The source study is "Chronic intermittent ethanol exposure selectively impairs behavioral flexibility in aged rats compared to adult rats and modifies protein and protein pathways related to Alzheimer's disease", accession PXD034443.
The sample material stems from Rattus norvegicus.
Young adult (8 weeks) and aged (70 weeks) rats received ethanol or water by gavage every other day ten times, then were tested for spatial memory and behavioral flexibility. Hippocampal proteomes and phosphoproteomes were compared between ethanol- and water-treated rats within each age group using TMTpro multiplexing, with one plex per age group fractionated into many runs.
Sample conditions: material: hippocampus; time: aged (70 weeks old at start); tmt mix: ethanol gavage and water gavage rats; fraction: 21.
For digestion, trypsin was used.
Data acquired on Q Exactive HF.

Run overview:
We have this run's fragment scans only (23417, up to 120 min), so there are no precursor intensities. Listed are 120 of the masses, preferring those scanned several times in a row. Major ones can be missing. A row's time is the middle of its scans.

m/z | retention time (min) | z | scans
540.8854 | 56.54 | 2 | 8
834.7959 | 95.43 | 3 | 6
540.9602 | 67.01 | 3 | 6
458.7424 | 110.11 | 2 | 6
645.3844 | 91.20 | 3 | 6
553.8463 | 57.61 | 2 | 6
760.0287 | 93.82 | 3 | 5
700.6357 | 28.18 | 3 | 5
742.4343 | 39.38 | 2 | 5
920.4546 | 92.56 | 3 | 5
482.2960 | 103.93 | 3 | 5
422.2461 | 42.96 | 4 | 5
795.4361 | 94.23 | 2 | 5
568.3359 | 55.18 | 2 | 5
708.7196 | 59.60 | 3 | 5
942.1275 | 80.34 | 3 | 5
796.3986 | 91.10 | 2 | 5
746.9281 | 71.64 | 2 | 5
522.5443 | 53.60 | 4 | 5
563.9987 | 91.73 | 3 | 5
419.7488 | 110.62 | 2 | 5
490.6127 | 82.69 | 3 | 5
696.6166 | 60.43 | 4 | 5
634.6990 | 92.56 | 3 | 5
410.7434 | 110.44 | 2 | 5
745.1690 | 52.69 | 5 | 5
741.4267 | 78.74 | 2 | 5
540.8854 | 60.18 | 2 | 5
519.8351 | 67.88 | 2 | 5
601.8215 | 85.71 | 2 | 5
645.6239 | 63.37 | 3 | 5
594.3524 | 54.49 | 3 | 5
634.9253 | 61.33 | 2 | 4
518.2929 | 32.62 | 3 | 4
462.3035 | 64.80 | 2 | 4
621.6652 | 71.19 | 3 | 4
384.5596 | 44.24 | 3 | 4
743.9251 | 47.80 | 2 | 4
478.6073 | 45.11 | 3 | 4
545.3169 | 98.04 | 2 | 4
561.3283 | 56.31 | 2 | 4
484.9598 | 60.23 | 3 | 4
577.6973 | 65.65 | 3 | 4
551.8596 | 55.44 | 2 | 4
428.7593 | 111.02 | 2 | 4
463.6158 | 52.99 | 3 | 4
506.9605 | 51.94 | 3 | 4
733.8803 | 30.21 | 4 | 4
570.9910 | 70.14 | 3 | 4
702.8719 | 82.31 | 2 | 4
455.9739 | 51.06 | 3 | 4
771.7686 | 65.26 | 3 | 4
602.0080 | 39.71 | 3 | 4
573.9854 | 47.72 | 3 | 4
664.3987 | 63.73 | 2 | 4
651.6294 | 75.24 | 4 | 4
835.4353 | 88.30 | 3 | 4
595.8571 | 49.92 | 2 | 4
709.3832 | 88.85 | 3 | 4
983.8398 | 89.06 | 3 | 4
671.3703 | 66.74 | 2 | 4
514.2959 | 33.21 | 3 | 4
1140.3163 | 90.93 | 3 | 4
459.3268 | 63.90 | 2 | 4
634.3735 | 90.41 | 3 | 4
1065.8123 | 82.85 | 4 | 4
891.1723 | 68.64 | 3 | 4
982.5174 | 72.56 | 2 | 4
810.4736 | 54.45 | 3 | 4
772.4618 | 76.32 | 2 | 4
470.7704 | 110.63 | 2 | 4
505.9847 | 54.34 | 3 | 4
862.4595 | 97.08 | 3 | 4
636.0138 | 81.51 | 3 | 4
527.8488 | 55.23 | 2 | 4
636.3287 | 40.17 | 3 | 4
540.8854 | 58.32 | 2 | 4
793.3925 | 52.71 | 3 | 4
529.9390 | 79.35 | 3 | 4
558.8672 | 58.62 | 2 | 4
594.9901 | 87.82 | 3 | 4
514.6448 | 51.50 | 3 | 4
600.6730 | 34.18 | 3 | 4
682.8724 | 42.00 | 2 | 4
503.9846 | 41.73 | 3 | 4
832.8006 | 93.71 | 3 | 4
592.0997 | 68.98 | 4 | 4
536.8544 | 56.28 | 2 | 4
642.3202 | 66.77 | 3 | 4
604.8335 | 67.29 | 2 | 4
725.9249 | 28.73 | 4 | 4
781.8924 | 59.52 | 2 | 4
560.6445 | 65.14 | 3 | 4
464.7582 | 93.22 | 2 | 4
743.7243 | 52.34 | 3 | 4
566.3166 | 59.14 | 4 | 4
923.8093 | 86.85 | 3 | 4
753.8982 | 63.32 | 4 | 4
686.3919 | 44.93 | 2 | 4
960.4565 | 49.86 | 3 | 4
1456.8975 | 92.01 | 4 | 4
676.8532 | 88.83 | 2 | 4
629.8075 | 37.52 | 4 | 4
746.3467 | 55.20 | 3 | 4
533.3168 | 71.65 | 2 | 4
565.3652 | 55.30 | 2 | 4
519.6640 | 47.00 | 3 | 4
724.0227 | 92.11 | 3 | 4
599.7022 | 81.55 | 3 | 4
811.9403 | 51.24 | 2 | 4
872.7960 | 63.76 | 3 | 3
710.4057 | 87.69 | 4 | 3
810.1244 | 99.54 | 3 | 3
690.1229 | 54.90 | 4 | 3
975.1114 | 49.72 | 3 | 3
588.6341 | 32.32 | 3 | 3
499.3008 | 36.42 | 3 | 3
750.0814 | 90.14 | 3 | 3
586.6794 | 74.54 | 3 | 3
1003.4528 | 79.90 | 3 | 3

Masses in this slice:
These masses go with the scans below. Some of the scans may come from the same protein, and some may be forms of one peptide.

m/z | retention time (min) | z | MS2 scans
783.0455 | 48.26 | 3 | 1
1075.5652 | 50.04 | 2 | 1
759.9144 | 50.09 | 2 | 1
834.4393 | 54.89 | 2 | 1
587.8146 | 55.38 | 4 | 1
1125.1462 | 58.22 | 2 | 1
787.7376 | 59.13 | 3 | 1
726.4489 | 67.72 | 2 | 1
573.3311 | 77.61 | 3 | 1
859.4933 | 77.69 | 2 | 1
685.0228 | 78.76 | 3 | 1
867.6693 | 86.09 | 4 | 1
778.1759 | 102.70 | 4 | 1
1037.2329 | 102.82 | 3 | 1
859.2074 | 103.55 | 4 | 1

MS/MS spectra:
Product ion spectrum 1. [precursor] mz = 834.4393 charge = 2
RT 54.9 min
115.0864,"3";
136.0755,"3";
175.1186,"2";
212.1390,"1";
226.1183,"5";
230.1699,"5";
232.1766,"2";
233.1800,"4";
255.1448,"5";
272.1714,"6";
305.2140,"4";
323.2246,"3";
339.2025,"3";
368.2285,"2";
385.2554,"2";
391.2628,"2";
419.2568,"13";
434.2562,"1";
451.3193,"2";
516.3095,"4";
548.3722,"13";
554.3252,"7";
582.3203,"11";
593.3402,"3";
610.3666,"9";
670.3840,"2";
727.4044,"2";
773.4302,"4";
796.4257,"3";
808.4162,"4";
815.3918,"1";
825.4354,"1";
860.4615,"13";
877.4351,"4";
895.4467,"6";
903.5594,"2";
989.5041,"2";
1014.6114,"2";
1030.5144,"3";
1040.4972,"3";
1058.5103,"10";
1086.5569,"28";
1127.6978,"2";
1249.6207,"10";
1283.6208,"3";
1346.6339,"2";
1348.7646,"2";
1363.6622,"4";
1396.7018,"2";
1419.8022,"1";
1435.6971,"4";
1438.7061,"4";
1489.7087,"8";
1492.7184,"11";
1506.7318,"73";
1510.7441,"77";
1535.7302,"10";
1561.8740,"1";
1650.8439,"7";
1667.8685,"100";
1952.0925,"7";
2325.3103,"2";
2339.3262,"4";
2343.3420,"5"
Peak annotations: parent = 1667.8685; y9 = 1086.5569; b1 = 419.2568; y7 = 860.4615; b2 = 582.3203; b6 = 1058.5103; y10 = 1249.6207; y5 = 610.3666; a2 = 554.3252; b5 = 895.4467; y2 = 272.1714; y2-NH3 = 255.1448; b4 = 808.4162; tag ion = 305.2140; b5-H2O = 877.4351; y6 = 773.4302; int(PQL) = 339.2025; a6 = 1030.5144; b6-H2O = 1040.4972; y5-NH3 = 593.3402; immonium Y = 136.0755; b8 = 1283.6208; y8 = 989.5041; y1 = 175.1186; a1 = 391.2628; y3 = 385.2554; y3-NH3 = 368.2285; b9 = 1396.7018; parent-H2O 2+ = 825.4354
Ranking: {"[TMTpro]-NYPESYPQLPR": "near certain, 99%"}
From: Protein SCAI (Scai, A0A8I6GB80)

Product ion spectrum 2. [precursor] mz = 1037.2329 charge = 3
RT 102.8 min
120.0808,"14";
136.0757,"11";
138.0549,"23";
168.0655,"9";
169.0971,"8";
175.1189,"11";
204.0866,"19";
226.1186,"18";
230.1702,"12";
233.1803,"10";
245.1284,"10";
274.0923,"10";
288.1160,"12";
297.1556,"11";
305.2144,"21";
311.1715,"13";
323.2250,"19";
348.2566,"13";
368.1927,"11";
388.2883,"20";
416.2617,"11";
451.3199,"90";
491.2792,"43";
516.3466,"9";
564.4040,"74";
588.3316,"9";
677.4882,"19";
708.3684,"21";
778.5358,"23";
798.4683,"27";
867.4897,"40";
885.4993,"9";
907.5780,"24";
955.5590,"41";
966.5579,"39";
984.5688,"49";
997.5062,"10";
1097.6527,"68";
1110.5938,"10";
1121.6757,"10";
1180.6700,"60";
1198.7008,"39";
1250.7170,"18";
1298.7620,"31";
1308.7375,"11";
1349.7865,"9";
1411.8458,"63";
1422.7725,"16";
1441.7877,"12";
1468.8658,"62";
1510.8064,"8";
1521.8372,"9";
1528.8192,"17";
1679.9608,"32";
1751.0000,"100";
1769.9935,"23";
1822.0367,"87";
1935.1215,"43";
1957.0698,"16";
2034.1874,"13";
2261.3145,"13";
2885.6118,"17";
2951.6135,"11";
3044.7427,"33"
Peak annotations: y1 = 451.3199; y2 = 564.4040; b8 = 1097.6527; b7 = 984.5688; b2 = 491.2792; b6-H2O = 867.4897; b9 = 1198.7008; b7-H2O = 966.5579; b5 = 798.4683; y5 = 907.5780; y4 = 778.5358; tag ion = 305.2144; y3 = 677.4882; y8 = 1250.7170; b12 = 1528.8192; b11 = 1441.7877; b10-H2O = 1308.7375; y7 = 1121.6757; b3 = 588.3316; y9 = 1349.7865; b6 = 885.4993; b12-H2O = 1510.8064
Ranking: {"[TMTpro]-GEPPLSVLTQDSMTVEDVETLIK[TMTpro]": "near certain, 99%"}
From: H(+)/Cl(-) exchange transporter 4 (Clcn4, P51794)

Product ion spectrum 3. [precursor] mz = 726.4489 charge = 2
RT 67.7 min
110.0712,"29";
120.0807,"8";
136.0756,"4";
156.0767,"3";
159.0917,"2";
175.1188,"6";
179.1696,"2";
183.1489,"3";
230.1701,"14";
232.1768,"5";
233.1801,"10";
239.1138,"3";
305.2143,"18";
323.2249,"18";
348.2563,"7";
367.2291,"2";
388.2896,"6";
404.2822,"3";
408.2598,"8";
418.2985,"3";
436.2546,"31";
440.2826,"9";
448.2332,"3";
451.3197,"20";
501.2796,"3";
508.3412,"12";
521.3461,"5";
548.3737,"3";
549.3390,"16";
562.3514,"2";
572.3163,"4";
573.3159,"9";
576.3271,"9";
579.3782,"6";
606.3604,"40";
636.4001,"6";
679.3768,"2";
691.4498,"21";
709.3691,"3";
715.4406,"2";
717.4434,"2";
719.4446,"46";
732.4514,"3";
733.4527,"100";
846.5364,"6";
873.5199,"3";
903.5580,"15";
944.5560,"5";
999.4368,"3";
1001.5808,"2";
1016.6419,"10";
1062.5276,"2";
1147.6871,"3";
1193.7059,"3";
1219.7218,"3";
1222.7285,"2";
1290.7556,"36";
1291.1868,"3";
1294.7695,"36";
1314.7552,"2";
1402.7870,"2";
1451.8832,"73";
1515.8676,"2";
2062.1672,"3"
Peak annotations: y5 = 733.4527; parent = 1451.8832; b4 = 719.4446; b3 = 606.3604; b1 = 436.2546; a4 = 691.4498; y1 = 451.3197; tag ion = 305.2143; b2 = 549.3390; y7 = 903.5580; y2 = 508.3412; y8 = 1016.6419; a1 = 408.2598; y4 = 636.4001; y3 = 579.3782; y6 = 846.5364; b7 = 944.5560; a2 = 521.3461; b6 = 873.5199; y5 2+ = 367.2291; y3-NH3 = 562.3514; parent-H2O 2+ = 717.4434; b8 = 1001.5808
Ranking: {"[TMTpro]-MIGLPGAGK[TMTpro]": "near certain, 99%"}
From: Heterogeneous nuclear ribonucleoprotein U (Hnrnpu, Q6IMY8)

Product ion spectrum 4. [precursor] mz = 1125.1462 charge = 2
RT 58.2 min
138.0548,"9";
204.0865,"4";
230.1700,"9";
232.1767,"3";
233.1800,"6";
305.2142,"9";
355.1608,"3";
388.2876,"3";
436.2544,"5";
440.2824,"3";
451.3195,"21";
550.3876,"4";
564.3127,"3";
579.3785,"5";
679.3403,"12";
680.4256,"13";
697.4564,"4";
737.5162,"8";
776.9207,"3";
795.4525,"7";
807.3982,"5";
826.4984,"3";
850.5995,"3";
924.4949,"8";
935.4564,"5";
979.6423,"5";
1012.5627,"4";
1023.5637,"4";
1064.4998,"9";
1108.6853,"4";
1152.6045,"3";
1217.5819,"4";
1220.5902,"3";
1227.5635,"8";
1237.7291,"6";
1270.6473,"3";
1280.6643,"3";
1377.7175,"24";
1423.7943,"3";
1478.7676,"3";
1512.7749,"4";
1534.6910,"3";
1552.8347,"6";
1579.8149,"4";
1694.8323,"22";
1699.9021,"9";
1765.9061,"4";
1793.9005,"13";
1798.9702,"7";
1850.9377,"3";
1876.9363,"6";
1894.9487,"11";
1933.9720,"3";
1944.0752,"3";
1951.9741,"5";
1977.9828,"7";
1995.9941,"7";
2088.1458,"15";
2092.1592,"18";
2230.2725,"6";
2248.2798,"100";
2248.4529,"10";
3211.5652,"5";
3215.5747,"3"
Peak annotations: y1 = 451.3195; y3-NH3 = 680.4256; b9 = 1699.9021; tag ion = 305.2142; b1 = 737.5162; b10 = 1798.9702; b8 = 1552.8347; b5 = 1237.7291; b3 = 979.6423; b4 = 1108.6853; y6 = 1012.5627; y10 = 1512.7749; y3 = 697.4564; y2 = 550.3876; b7 = 1423.7943; b8 2+ = 776.9207; b2 = 850.5995; y8 = 1270.6473; y4 = 826.4984
Ranking: {"[TMTpro]-K[TMTpro]LEEEGEEFVK[TMTpro]": "near certain, 99%"}
From: Sterol carrier protein 2 (Scp2, P11915)

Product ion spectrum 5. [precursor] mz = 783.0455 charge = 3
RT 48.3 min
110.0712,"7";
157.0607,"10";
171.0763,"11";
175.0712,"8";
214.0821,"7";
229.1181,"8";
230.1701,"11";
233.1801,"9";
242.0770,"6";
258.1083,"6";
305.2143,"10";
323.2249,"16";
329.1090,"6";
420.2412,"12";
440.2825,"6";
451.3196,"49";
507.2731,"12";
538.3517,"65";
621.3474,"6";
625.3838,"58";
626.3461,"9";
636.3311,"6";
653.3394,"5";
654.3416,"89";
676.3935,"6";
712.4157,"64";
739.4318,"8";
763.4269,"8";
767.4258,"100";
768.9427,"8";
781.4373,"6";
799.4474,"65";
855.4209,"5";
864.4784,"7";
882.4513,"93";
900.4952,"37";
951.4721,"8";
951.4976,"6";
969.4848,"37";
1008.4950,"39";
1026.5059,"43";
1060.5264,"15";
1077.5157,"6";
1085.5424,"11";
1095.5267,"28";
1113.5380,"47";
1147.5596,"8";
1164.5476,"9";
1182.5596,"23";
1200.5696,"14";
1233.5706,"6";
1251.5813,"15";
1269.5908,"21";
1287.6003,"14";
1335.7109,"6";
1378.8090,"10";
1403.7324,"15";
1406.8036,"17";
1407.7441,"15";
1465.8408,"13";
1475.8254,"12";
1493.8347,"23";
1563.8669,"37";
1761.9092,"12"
Peak annotations: b4 = 767.4258; b5 = 882.4513; b3 = 654.3416; y2 = 538.3517; y5 = 799.4474; y4 = 712.4157; y3 = 625.3838; y1 = 451.3196; b8 = 1113.5380; b7 = 1026.5059; b7-H2O = 1008.4950; y6 = 900.4952; b6 = 969.4848; b8-H2O = 1095.5267; b9-H2O = 1182.5596; b10-H2O = 1269.5908; y7 = 1060.5264; b9 = 1200.5696; b10 = 1287.6003; b2 = 507.2731; b1 = 420.2412; a8 = 1085.5424; tag ion = 305.2143; int(SS-H2O) = 157.0607; a3 = 626.3461; a4 = 739.4318; int(ID) = 229.1181; y8 = 1147.5596; b6-H2O = 951.4721; int(SS) = 175.0712; b3-H2O = 636.3311; y5-H2O = 781.4373
Ranking: {"[TMTpro]-DSFIDSGSSSC[Carbamidomethyl]TSSSSK[TMTpro]": "near certain, 99%"}
From: Ataxin 2 (Atxn2, A0A8I5ZRB2)

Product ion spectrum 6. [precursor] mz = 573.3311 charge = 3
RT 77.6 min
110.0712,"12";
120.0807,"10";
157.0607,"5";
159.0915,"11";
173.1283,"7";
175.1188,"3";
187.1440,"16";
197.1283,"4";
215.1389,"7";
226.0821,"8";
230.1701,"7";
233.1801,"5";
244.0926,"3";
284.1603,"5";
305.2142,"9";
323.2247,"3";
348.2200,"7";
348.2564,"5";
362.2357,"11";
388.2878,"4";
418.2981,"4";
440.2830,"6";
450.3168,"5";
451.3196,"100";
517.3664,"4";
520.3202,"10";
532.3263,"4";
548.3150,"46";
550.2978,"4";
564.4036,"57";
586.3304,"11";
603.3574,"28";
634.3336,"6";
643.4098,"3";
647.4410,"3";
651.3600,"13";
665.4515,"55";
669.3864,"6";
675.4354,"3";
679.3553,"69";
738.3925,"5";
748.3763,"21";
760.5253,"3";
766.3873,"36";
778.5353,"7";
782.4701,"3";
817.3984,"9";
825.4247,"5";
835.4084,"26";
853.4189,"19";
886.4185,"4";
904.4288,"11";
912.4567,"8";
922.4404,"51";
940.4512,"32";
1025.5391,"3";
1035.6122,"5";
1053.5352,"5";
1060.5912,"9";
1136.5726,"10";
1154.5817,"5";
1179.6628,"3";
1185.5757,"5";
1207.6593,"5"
Peak annotations: y1 = 451.3196; b3 = 679.3553; y2 = 564.4036; y3 = 665.4515; b6-H2O = 922.4404; b2 = 548.3150; b4 = 766.3873; b6 = 940.4512; b5-H2O = 835.4084; b4-H2O = 748.3763; b5 = 853.4189; int(LT-CO) = 187.1440; a3 = 651.3600; b1 = 362.2357; immonium W = 159.0915; y7 2+ = 520.3202; b8-H2O = 1136.5726; tag ion = 305.2142; a6 = 912.4567; y4 = 778.5353; int(LT) = 215.1389; a4 = 738.3925; a5 = 825.4247; b8 = 1154.5817; b7 = 1053.5352; int(LT-H2O) = 197.1283; y3-H2O = 647.4410; y4-H2O = 760.5253; a7 = 1025.5391
Ranking: {"[TMTpro]-GWMSSSLTLK[TMTpro]": "near certain, 99%"}
From: Basal cell adhesion molecule (Bcam, Q9ESS6)

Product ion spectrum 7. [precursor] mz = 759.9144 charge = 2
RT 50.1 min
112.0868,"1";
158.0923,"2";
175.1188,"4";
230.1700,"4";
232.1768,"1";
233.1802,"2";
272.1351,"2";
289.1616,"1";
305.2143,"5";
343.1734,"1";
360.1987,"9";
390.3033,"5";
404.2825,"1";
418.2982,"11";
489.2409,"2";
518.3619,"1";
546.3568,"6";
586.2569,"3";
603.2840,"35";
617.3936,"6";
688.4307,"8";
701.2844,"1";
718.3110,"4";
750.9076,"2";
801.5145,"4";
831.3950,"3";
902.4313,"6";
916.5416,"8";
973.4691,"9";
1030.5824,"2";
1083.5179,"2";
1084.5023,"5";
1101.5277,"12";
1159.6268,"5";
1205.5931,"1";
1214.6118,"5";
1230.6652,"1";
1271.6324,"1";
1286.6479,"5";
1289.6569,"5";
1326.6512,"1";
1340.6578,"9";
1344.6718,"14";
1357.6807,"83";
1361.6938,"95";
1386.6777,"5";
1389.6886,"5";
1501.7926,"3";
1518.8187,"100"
Peak annotations: parent = 1518.8187; y6 = 603.2840; y11 = 1101.5277; b1 = 418.2982; y4 = 360.1987; y10 = 973.4691; b6 = 916.5416; b4 = 688.4307; y9 = 902.4313; b2 = 546.3568; b3 = 617.3936; tag ion = 305.2143; a1 = 390.3033; b8 = 1159.6268; y11-NH3 = 1084.5023; y1 = 175.1188; b5 = 801.5145; y7 = 718.3110; y8 = 831.3950; y6-NH3 = 586.2569; y1-NH3 = 158.0923; y11-H2O = 1083.5179; y3-NH3 = 272.1351; parent-H2O 2+ = 750.9076; b7 = 1030.5824; y5 = 489.2409; y3 = 289.1616; immonium R-NH3 = 112.0868; y4-NH3 = 343.1734; y7-NH3 = 701.2844; b9 = 1230.6652; a2 = 518.3619
Ranking: {"[TMTpro]-LQAALDNEAGGR": "near certain, 99%"}
From: Heterogeneous nuclear ribonucleoprotein U (Hnrnpu, Q6IMY8)

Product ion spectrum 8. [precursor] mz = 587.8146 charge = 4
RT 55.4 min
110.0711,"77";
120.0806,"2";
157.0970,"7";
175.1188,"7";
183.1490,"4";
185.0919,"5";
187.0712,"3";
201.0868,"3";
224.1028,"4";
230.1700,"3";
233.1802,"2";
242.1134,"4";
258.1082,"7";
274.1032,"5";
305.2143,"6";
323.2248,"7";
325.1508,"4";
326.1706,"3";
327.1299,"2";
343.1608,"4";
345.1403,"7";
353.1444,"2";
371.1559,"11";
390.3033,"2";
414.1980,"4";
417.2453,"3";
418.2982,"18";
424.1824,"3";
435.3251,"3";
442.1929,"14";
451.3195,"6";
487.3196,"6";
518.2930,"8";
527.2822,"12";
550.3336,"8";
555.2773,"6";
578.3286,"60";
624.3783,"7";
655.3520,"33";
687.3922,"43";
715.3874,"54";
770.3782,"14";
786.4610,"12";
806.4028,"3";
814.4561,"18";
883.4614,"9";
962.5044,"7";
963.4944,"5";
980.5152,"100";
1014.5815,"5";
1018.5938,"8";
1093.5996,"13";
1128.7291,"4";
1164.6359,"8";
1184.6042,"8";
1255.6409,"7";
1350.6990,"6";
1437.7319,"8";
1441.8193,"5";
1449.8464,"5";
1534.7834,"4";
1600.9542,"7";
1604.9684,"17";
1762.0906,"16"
Peak annotations: y8 = 980.5152; immonium H = 110.0711; b2 = 578.3286; b3 = 715.3874; a3 = 687.3922; y5 = 655.3520; b1 = 418.2982; b4 = 814.4561; y6 = 770.3782; int(PSGEA) = 442.1929; y9 = 1093.5996; a4 = 786.4610; int(PSGE) = 371.1559; y7 = 883.4614; y10 = 1164.6359; b8 = 1184.6042; y13 = 1437.7319; a2 = 550.3336; y4 = 518.2930; b9 = 1255.6409; y1 = 175.1188; int(GEA) = 258.1082; int(SGEA) = 345.1403; y8-H2O = 962.5044; int(PS-CO) = 157.0970; tag ion = 305.2143; int(PSGEAL) = 555.2773; y12 = 1350.6990; int(SGE) = 274.1032; int(PS) = 185.0919; y8-NH3 = 963.4944; y14 = 1534.7834; int(PSG) = 242.1134; int(PSG-H2O) = 224.1028; y3 = 417.2453; int(EA) = 201.0868; int(PLD) = 326.1706; int(GE) = 187.0712; a1 = 390.3033
Ranking: {"[TMTpro]-LC[Carbamidomethyl]HVPSGEALPLDHTLER": "near certain, 99%"}
From: AN1-type zinc finger protein 1 (Zfand1, A6IH39)

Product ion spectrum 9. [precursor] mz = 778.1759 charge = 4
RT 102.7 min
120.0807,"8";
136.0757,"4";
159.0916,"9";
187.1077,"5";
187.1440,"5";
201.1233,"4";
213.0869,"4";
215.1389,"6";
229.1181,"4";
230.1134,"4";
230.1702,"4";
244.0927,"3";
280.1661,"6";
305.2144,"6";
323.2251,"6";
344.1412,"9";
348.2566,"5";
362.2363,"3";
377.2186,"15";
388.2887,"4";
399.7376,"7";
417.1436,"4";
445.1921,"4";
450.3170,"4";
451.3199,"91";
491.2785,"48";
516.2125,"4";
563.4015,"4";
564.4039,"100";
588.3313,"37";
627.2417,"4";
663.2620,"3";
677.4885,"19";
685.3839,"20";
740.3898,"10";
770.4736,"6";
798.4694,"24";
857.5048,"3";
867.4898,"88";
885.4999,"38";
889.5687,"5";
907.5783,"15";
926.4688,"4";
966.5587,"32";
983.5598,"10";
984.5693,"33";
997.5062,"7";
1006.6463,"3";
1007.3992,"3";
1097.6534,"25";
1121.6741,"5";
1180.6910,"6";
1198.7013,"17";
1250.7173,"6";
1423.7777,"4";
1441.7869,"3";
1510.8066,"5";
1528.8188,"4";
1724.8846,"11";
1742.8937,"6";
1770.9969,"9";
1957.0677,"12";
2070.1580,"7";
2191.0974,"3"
Same neutral mass as scan 2, in a different charge state and at about the same time. Recurring here: scan 2's b11, b12, y1, y2, y3, y5, y7 and y8.
Peak annotations: y2 = 564.4039; y1 = 451.3199; b6-H2O = 867.4898; b2 = 491.2785; b6 = 885.4999; b3 = 588.3313; b7 = 984.5693; b7-H2O = 966.5587; b8 = 1097.6534; b5 = 798.4694; b4 = 685.3839; y3 = 677.4885; b9 = 1198.7013; y5 = 907.5783; a5 = 770.4736; y8 = 1250.7173; b14-H2O = 1742.8937; int(LT) = 215.1389; tag ion = 305.2144; b9-H2O = 1180.6910; int(LT-CO) = 187.1440; b12-H2O = 1510.8066; int(SV) = 187.1077; y5-H2O = 889.5687; y7 = 1121.6741; int(TVED) = 445.1921; b11-H2O = 1423.7777; int(LS) = 201.1233; int(VE) = 229.1181; int(TQ) = 230.1134; b12 = 1528.8188; y6 = 1006.6463; b11 = 1441.7869; a6 = 857.5048; int(QD) = 244.0927; b1 = 362.2363
Ranking: {"[TMTpro]-GEPPLSVLTQDSMTVEDVETLIK[TMTpro]": "near certain, 99%"}
From: H(+)/Cl(-) exchange transporter 4 (Clcn4, P51794)

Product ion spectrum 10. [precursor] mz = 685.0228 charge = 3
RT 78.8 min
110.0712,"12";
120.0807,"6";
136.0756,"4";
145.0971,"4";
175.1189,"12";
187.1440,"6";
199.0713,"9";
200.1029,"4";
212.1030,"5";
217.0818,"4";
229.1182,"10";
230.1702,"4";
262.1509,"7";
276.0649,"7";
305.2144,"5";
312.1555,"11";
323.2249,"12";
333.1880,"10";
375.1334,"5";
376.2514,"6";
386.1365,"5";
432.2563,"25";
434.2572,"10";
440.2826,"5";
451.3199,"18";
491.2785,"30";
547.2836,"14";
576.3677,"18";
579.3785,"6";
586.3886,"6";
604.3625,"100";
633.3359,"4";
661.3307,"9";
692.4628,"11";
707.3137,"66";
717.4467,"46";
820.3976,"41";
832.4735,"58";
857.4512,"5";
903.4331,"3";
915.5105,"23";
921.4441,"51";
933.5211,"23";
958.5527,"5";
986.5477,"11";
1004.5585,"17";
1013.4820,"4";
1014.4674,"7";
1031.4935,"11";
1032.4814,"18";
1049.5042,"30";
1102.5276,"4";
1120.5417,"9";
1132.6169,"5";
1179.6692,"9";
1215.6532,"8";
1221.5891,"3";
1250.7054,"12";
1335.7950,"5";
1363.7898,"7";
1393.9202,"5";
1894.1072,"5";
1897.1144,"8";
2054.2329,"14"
Peak annotations: b3 = 604.3625; y6 = 707.3137; b5 = 832.4735; y8 = 921.4441; b4 = 717.4467; y7 = 820.3976; b2 = 491.2785; y9 = 1049.5042; y4 = 432.2563; b6-H2O = 915.5105; b6 = 933.5211; y9-NH3 = 1032.4814; a3 = 576.3677; b7 = 1004.5585; y5 = 547.2836; y1 = 175.1189; y9-H2O = 1031.4935; b7-H2O = 986.5477; int(LD) = 229.1182; y3 = 333.1880; b1 = 434.2572; int(DT-H2O) = 199.0713; y10 = 1120.5417; b9-H2O = 1215.6532; y2 = 262.1509; int(C[Carbamidomethyl]D) = 276.0649; tag ion = 305.2144; int(C[Carbamidomethyl]DV) = 375.1334; b8 = 1132.6169; y10-H2O = 1102.5276; int(DT) = 217.0818; int(AQ) = 200.1029; y11 = 1221.5891; y8-H2O = 903.4331
Ranking: {"[TMTpro]-EGILDTAQTIC[Carbamidomethyl]DVASR": "near certain, 99%"}
From: Autophagy related 2A (Atg2a, A0A8I6A310)

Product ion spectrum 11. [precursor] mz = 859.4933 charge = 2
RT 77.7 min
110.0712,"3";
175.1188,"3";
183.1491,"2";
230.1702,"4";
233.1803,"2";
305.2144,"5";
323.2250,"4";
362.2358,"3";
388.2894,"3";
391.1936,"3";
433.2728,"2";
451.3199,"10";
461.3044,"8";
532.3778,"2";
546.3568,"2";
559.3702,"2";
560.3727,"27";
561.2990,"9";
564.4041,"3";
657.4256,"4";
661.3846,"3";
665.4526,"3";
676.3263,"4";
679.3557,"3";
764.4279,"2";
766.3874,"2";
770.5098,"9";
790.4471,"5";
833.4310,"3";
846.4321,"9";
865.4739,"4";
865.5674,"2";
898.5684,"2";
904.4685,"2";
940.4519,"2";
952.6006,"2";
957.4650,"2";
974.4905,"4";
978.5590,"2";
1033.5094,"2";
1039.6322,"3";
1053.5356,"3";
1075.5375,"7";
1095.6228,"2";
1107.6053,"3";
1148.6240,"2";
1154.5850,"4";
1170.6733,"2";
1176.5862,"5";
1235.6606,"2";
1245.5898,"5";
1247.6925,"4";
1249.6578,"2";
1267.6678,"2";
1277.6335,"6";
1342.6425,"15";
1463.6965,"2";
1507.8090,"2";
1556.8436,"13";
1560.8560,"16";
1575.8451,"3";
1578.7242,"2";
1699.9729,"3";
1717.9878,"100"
Same neutral mass as scan 6, at another charge and at about the same time. The peaks in common include scan 6's b3, b4, b6, b7, b8, y1, y2 and y3.
Peak annotations: parent = 1717.9878; y1 = 451.3199; tag ion = 305.2144; b8 = 1154.5850; y3 = 665.4526; b1 = 362.2358; y7 = 1039.6322; b7 = 1053.5356; y2 = 564.4041; b3 = 679.3557; y8 = 1170.6733; b6 = 940.4519; b9 = 1267.6678; b4 = 766.3874; y6 = 952.6006; y5 = 865.5674; b9-H2O = 1249.6578
Ranking: {"[TMTpro]-GWMSSSLTLK[TMTpro]": "very likely, 90%"}
From: Basal cell adhesion molecule (Bcam, Q9ESS6)

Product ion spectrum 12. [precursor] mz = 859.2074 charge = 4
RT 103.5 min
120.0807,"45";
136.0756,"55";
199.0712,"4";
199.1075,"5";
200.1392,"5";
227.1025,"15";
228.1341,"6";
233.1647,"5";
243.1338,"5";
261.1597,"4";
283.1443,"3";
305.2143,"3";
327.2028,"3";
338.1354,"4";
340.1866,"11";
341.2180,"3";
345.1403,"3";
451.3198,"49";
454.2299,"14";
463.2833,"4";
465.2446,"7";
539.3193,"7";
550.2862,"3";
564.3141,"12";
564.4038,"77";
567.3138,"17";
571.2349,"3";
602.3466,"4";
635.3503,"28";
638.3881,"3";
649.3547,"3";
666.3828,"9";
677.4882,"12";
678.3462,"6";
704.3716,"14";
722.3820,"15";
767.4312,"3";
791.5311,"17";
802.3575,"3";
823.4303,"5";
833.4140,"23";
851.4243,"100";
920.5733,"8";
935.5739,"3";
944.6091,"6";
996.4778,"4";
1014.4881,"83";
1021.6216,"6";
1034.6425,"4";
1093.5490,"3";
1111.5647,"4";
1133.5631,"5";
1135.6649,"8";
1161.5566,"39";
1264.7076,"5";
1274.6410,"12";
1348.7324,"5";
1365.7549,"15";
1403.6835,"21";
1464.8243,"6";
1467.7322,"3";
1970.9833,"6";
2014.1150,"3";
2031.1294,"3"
Peak annotations: b5 = 851.4243; b6 = 1014.4881; y2 = 564.4038; immonium Y = 136.0756; y1 = 451.3198; immonium F = 120.0807; b7 = 1161.5566; b3 = 635.3503; b5-H2O = 833.4140; b9 = 1403.6835; y4 = 791.5311; int(PEINL) = 567.3138; int(EP) = 227.1025; b4 = 722.3820; y9 = 1365.7549; b4-H2O = 704.3716; int(PEIN) = 454.2299; b2 = 564.3141; b8 = 1274.6410; y3 = 677.4882; int(LEP) = 340.1866; int(PEINLV) = 666.3828; y7 = 1135.6649; y5 = 920.5733; b1 = 465.2446; y6 = 1021.6216; int(IN) = 228.1341; y10 = 1464.8243; int(IN-CO) = 200.1392; y8 = 1264.7076; y9-NH3 = 1348.7324; a7 = 1133.5631; a5 = 823.4303; int(LE) = 243.1338; int(FL-CO) = 233.1647; int(EP-CO) = 199.1075; int(FL) = 261.1597; b6-H2O = 996.4778; tag ion = 305.2143; int(NLV) = 327.2028; y15 = 2031.1294; int(TEN) = 345.1403; y15-NH3 = 2014.1150; int(INL) = 341.2180
Ranking: {"[TMTpro]-C[Carbamidomethyl]VASEYFLEPEINLVTENTENILK[TMTpro]": "near certain, 99%"}
From: Voltage-dependent calcium channel gamma-7 subunit (Cacng7, P62957)

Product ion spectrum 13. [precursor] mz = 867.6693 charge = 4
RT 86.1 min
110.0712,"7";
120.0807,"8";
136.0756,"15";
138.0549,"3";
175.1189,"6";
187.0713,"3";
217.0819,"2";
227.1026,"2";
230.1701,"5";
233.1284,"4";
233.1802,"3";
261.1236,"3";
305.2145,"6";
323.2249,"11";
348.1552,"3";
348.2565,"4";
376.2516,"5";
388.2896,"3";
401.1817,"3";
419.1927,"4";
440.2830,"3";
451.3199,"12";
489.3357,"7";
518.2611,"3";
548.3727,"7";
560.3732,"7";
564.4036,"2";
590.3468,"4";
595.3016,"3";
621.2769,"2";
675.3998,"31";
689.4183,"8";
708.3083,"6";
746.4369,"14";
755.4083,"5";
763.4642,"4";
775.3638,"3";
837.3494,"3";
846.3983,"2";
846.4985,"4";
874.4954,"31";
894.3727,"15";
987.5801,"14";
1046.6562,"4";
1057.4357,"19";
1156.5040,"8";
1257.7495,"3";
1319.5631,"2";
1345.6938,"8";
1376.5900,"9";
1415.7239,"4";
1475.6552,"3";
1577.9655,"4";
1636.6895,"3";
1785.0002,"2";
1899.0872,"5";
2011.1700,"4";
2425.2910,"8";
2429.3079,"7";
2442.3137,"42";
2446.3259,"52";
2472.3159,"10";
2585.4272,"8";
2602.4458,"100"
Peak annotations: b4 = 675.3998; b6 = 874.4954; y9 = 1057.4357; immonium Y = 136.0756; y8 = 894.3727; b7 = 987.5801; b5 = 746.4369; y12 = 1376.5900; y10 = 1156.5040; b2 = 489.3357; b3 = 560.3732; tag ion = 305.2145; y6 = 708.3083; y1 = 175.1189; b1 = 376.2516; a1 = 348.2565; a6 = 846.4985; int(PYSA) = 419.1927; int(PYS) = 348.1552; int(PYSAV) = 518.2611; y13 = 1475.6552; y7 = 837.3494; y11 = 1319.5631; y5 = 621.2769
Ranking: {"[TMTpro]-ALADAQIPYSAVEQAC[Carbamidomethyl]VGYVYGESTC[Carbamidomethyl]GQR": "near certain, 99%"}
From: a variant or close relative of Sterol carrier protein 2 (Scp2, P11915)

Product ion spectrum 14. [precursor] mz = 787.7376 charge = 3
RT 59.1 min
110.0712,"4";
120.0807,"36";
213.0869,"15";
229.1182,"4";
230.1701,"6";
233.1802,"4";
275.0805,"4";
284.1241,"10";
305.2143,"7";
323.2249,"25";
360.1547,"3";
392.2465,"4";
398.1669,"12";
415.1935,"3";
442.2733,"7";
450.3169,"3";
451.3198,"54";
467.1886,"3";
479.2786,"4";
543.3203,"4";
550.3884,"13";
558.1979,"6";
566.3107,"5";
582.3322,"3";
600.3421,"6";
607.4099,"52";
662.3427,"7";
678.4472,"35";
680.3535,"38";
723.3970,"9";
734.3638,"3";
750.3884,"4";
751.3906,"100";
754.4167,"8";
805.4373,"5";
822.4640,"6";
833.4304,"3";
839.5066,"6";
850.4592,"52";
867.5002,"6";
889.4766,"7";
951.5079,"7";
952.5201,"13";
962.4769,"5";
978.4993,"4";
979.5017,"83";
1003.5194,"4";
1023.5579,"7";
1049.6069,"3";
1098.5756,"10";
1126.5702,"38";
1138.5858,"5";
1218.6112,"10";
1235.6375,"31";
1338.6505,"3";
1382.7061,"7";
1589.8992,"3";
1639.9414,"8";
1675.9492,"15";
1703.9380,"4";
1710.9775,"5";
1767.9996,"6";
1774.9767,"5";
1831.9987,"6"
Peak annotations: b5 = 751.3906; b7 = 979.5017; y1 = 451.3198; y3 = 607.4099; b6 = 850.4592; b8 = 1126.5702; b4 = 680.3535; immonium F = 120.0807; y4 = 678.4472; y9 = 1235.6375; int(PD) = 213.0869; y6 = 952.5201; y2 = 550.3884; int(PDAN) = 398.1669; int(PDA) = 284.1241; y9-NH3 = 1218.6112; a8 = 1098.5756; a5 = 723.3970; a7 = 951.5079; b4-H2O = 662.3427; y7 = 1023.5579; y10 = 1382.7061; tag ion = 305.2143; a6 = 822.4640; int(PDANC[Carbamidomethyl]) = 558.1979; b7-NH3 = 962.4769; b3 = 566.3107; y8 = 1138.5858; b2 = 479.2786; b1 = 392.2465; int(VE) = 229.1182; int(NC[Carbamidomethyl]) = 275.0805; int(FPD) = 360.1547; b6-NH3 = 833.4304; b10 = 1338.6505; b5-NH3 = 734.3638
Ranking: {"[TMTpro]-SSSNAVEFPDANC[Carbamidomethyl]AGVK[TMTpro]": "near certain, 99%"}
From: Leucine zipper protein 1 (Luzp1, Q9ESV1)

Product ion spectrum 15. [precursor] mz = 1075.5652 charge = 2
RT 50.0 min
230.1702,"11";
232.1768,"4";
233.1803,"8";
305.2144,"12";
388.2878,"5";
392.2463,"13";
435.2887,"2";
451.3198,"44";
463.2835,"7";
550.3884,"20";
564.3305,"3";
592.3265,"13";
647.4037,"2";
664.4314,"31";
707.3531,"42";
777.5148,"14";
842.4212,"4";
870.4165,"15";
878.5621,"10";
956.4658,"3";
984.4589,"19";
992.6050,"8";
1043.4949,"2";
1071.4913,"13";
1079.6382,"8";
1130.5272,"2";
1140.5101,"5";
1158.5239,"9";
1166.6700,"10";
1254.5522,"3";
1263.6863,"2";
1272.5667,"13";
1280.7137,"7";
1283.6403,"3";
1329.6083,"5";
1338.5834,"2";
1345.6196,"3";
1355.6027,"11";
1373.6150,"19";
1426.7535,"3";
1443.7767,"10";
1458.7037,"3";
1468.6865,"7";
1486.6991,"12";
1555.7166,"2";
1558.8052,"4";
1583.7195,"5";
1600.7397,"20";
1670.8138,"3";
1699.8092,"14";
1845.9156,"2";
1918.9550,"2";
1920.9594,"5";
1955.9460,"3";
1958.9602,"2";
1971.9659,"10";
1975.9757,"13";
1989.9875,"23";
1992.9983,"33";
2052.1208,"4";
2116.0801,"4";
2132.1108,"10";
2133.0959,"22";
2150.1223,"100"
Peak annotations: parent = 2150.1223; y1 = 451.3198; b4 = 707.3531; y3 = 664.4314; y2 = 550.3884; b12 = 1600.7397; b6 = 984.4589; b10 = 1373.6150; b5 = 870.4165; y4 = 777.5148; b13 = 1699.8092; b1 = 392.2463; b7 = 1071.4913; b9 = 1272.5667; b3 = 592.3265; b11 = 1486.6991; tag ion = 305.2144; b10-H2O = 1355.6027; y10 = 1443.7767; y8 = 1166.6700; y5 = 878.5621; b8 = 1158.5239; y7 = 1079.6382; y6 = 992.6050; y9 = 1280.7137; b2 = 463.2835; b11-H2O = 1468.6865; b12-NH3 = 1583.7195; b8-H2O = 1140.5101; y11 = 1558.8052; a5 = 842.4212; a10 = 1345.6196; b9-H2O = 1254.5522; y12-NH3 = 1670.8138; y10-NH3 = 1426.7535; a11 = 1458.7037; a6 = 956.4658; a3 = 564.3305; a2 = 435.2887; y9-NH3 = 1263.6863; a8 = 1130.5272; y3-NH3 = 647.4037; a7 = 1043.4949
Ranking: {"[TMTpro]-SAEDYNSSNTLNVK[TMTpro]": "near certain, 99%"}
From: Serine/threonine-protein kinase PAK 1 (Pak1, P35465)

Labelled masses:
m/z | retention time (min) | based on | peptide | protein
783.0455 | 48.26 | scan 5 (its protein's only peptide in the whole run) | [TMTpro]-DSFIDSGSSSC[Carbamidomethyl]TSSSSK[TMTpro] | Atxn2 (rests on one peptide)
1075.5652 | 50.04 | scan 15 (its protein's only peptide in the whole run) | [TMTpro]-SAEDYNSSNTLNVK[TMTpro] | Pak1 (rests on one peptide)
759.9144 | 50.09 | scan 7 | [TMTpro]-LQAALDNEAGGR | Hnrnpu
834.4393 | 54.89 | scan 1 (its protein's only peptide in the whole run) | [TMTpro]-NYPESYPQLPR | Scai (rests on one peptide)
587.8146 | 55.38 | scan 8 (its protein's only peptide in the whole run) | [TMTpro]-LC[Carbamidomethyl]HVPSGEALPLDHTLER | Zfand1 (rests on one peptide)
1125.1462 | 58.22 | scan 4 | [TMTpro]-K[TMTpro]LEEEGEEFVK[TMTpro] | Scp2
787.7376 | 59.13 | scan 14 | [TMTpro]-SSSNAVEFPDANC[Carbamidomethyl]AGVK[TMTpro] | Luzp1
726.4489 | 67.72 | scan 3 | [TMTpro]-MIGLPGAGK[TMTpro] | Hnrnpu
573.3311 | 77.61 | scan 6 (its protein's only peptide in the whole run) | [TMTpro]-GWMSSSLTLK[TMTpro] | Bcam (rests on one peptide)
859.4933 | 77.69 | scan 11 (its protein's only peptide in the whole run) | [TMTpro]-GWMSSSLTLK[TMTpro] | Bcam (rests on one peptide)
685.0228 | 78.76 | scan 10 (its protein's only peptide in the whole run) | [TMTpro]-EGILDTAQTIC[Carbamidomethyl]DVASR | Atg2a (rests on one peptide)
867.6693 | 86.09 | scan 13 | [TMTpro]-ALADAQIPYSAVEQAC[Carbamidomethyl]VGYVYGESTC[Carbamidomethyl]GQR | a variant or close relative of Scp2
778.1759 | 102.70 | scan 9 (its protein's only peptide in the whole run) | [TMTpro]-GEPPLSVLTQDSMTVEDVETLIK[TMTpro] | Clcn4 (rests on one peptide)
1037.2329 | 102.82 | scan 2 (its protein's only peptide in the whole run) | [TMTpro]-GEPPLSVLTQDSMTVEDVETLIK[TMTpro] | Clcn4 (rests on one peptide)
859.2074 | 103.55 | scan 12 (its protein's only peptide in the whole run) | [TMTpro]-C[Carbamidomethyl]VASEYFLEPEINLVTENTENILK[TMTpro] | Cacng7 (rests on one peptide)

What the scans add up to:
- Scans 3 and 7: 2 peptides of Heterogeneous nuclear ribonucleoprotein U (Hnrnpu, Q6IMY8). These scans cover residues 38-49 and 476-484 of its 798 residues.
- Scans 4 and 13: 2 peptides of Sterol carrier protein 2 (Scp2, P11915) or of its close relatives.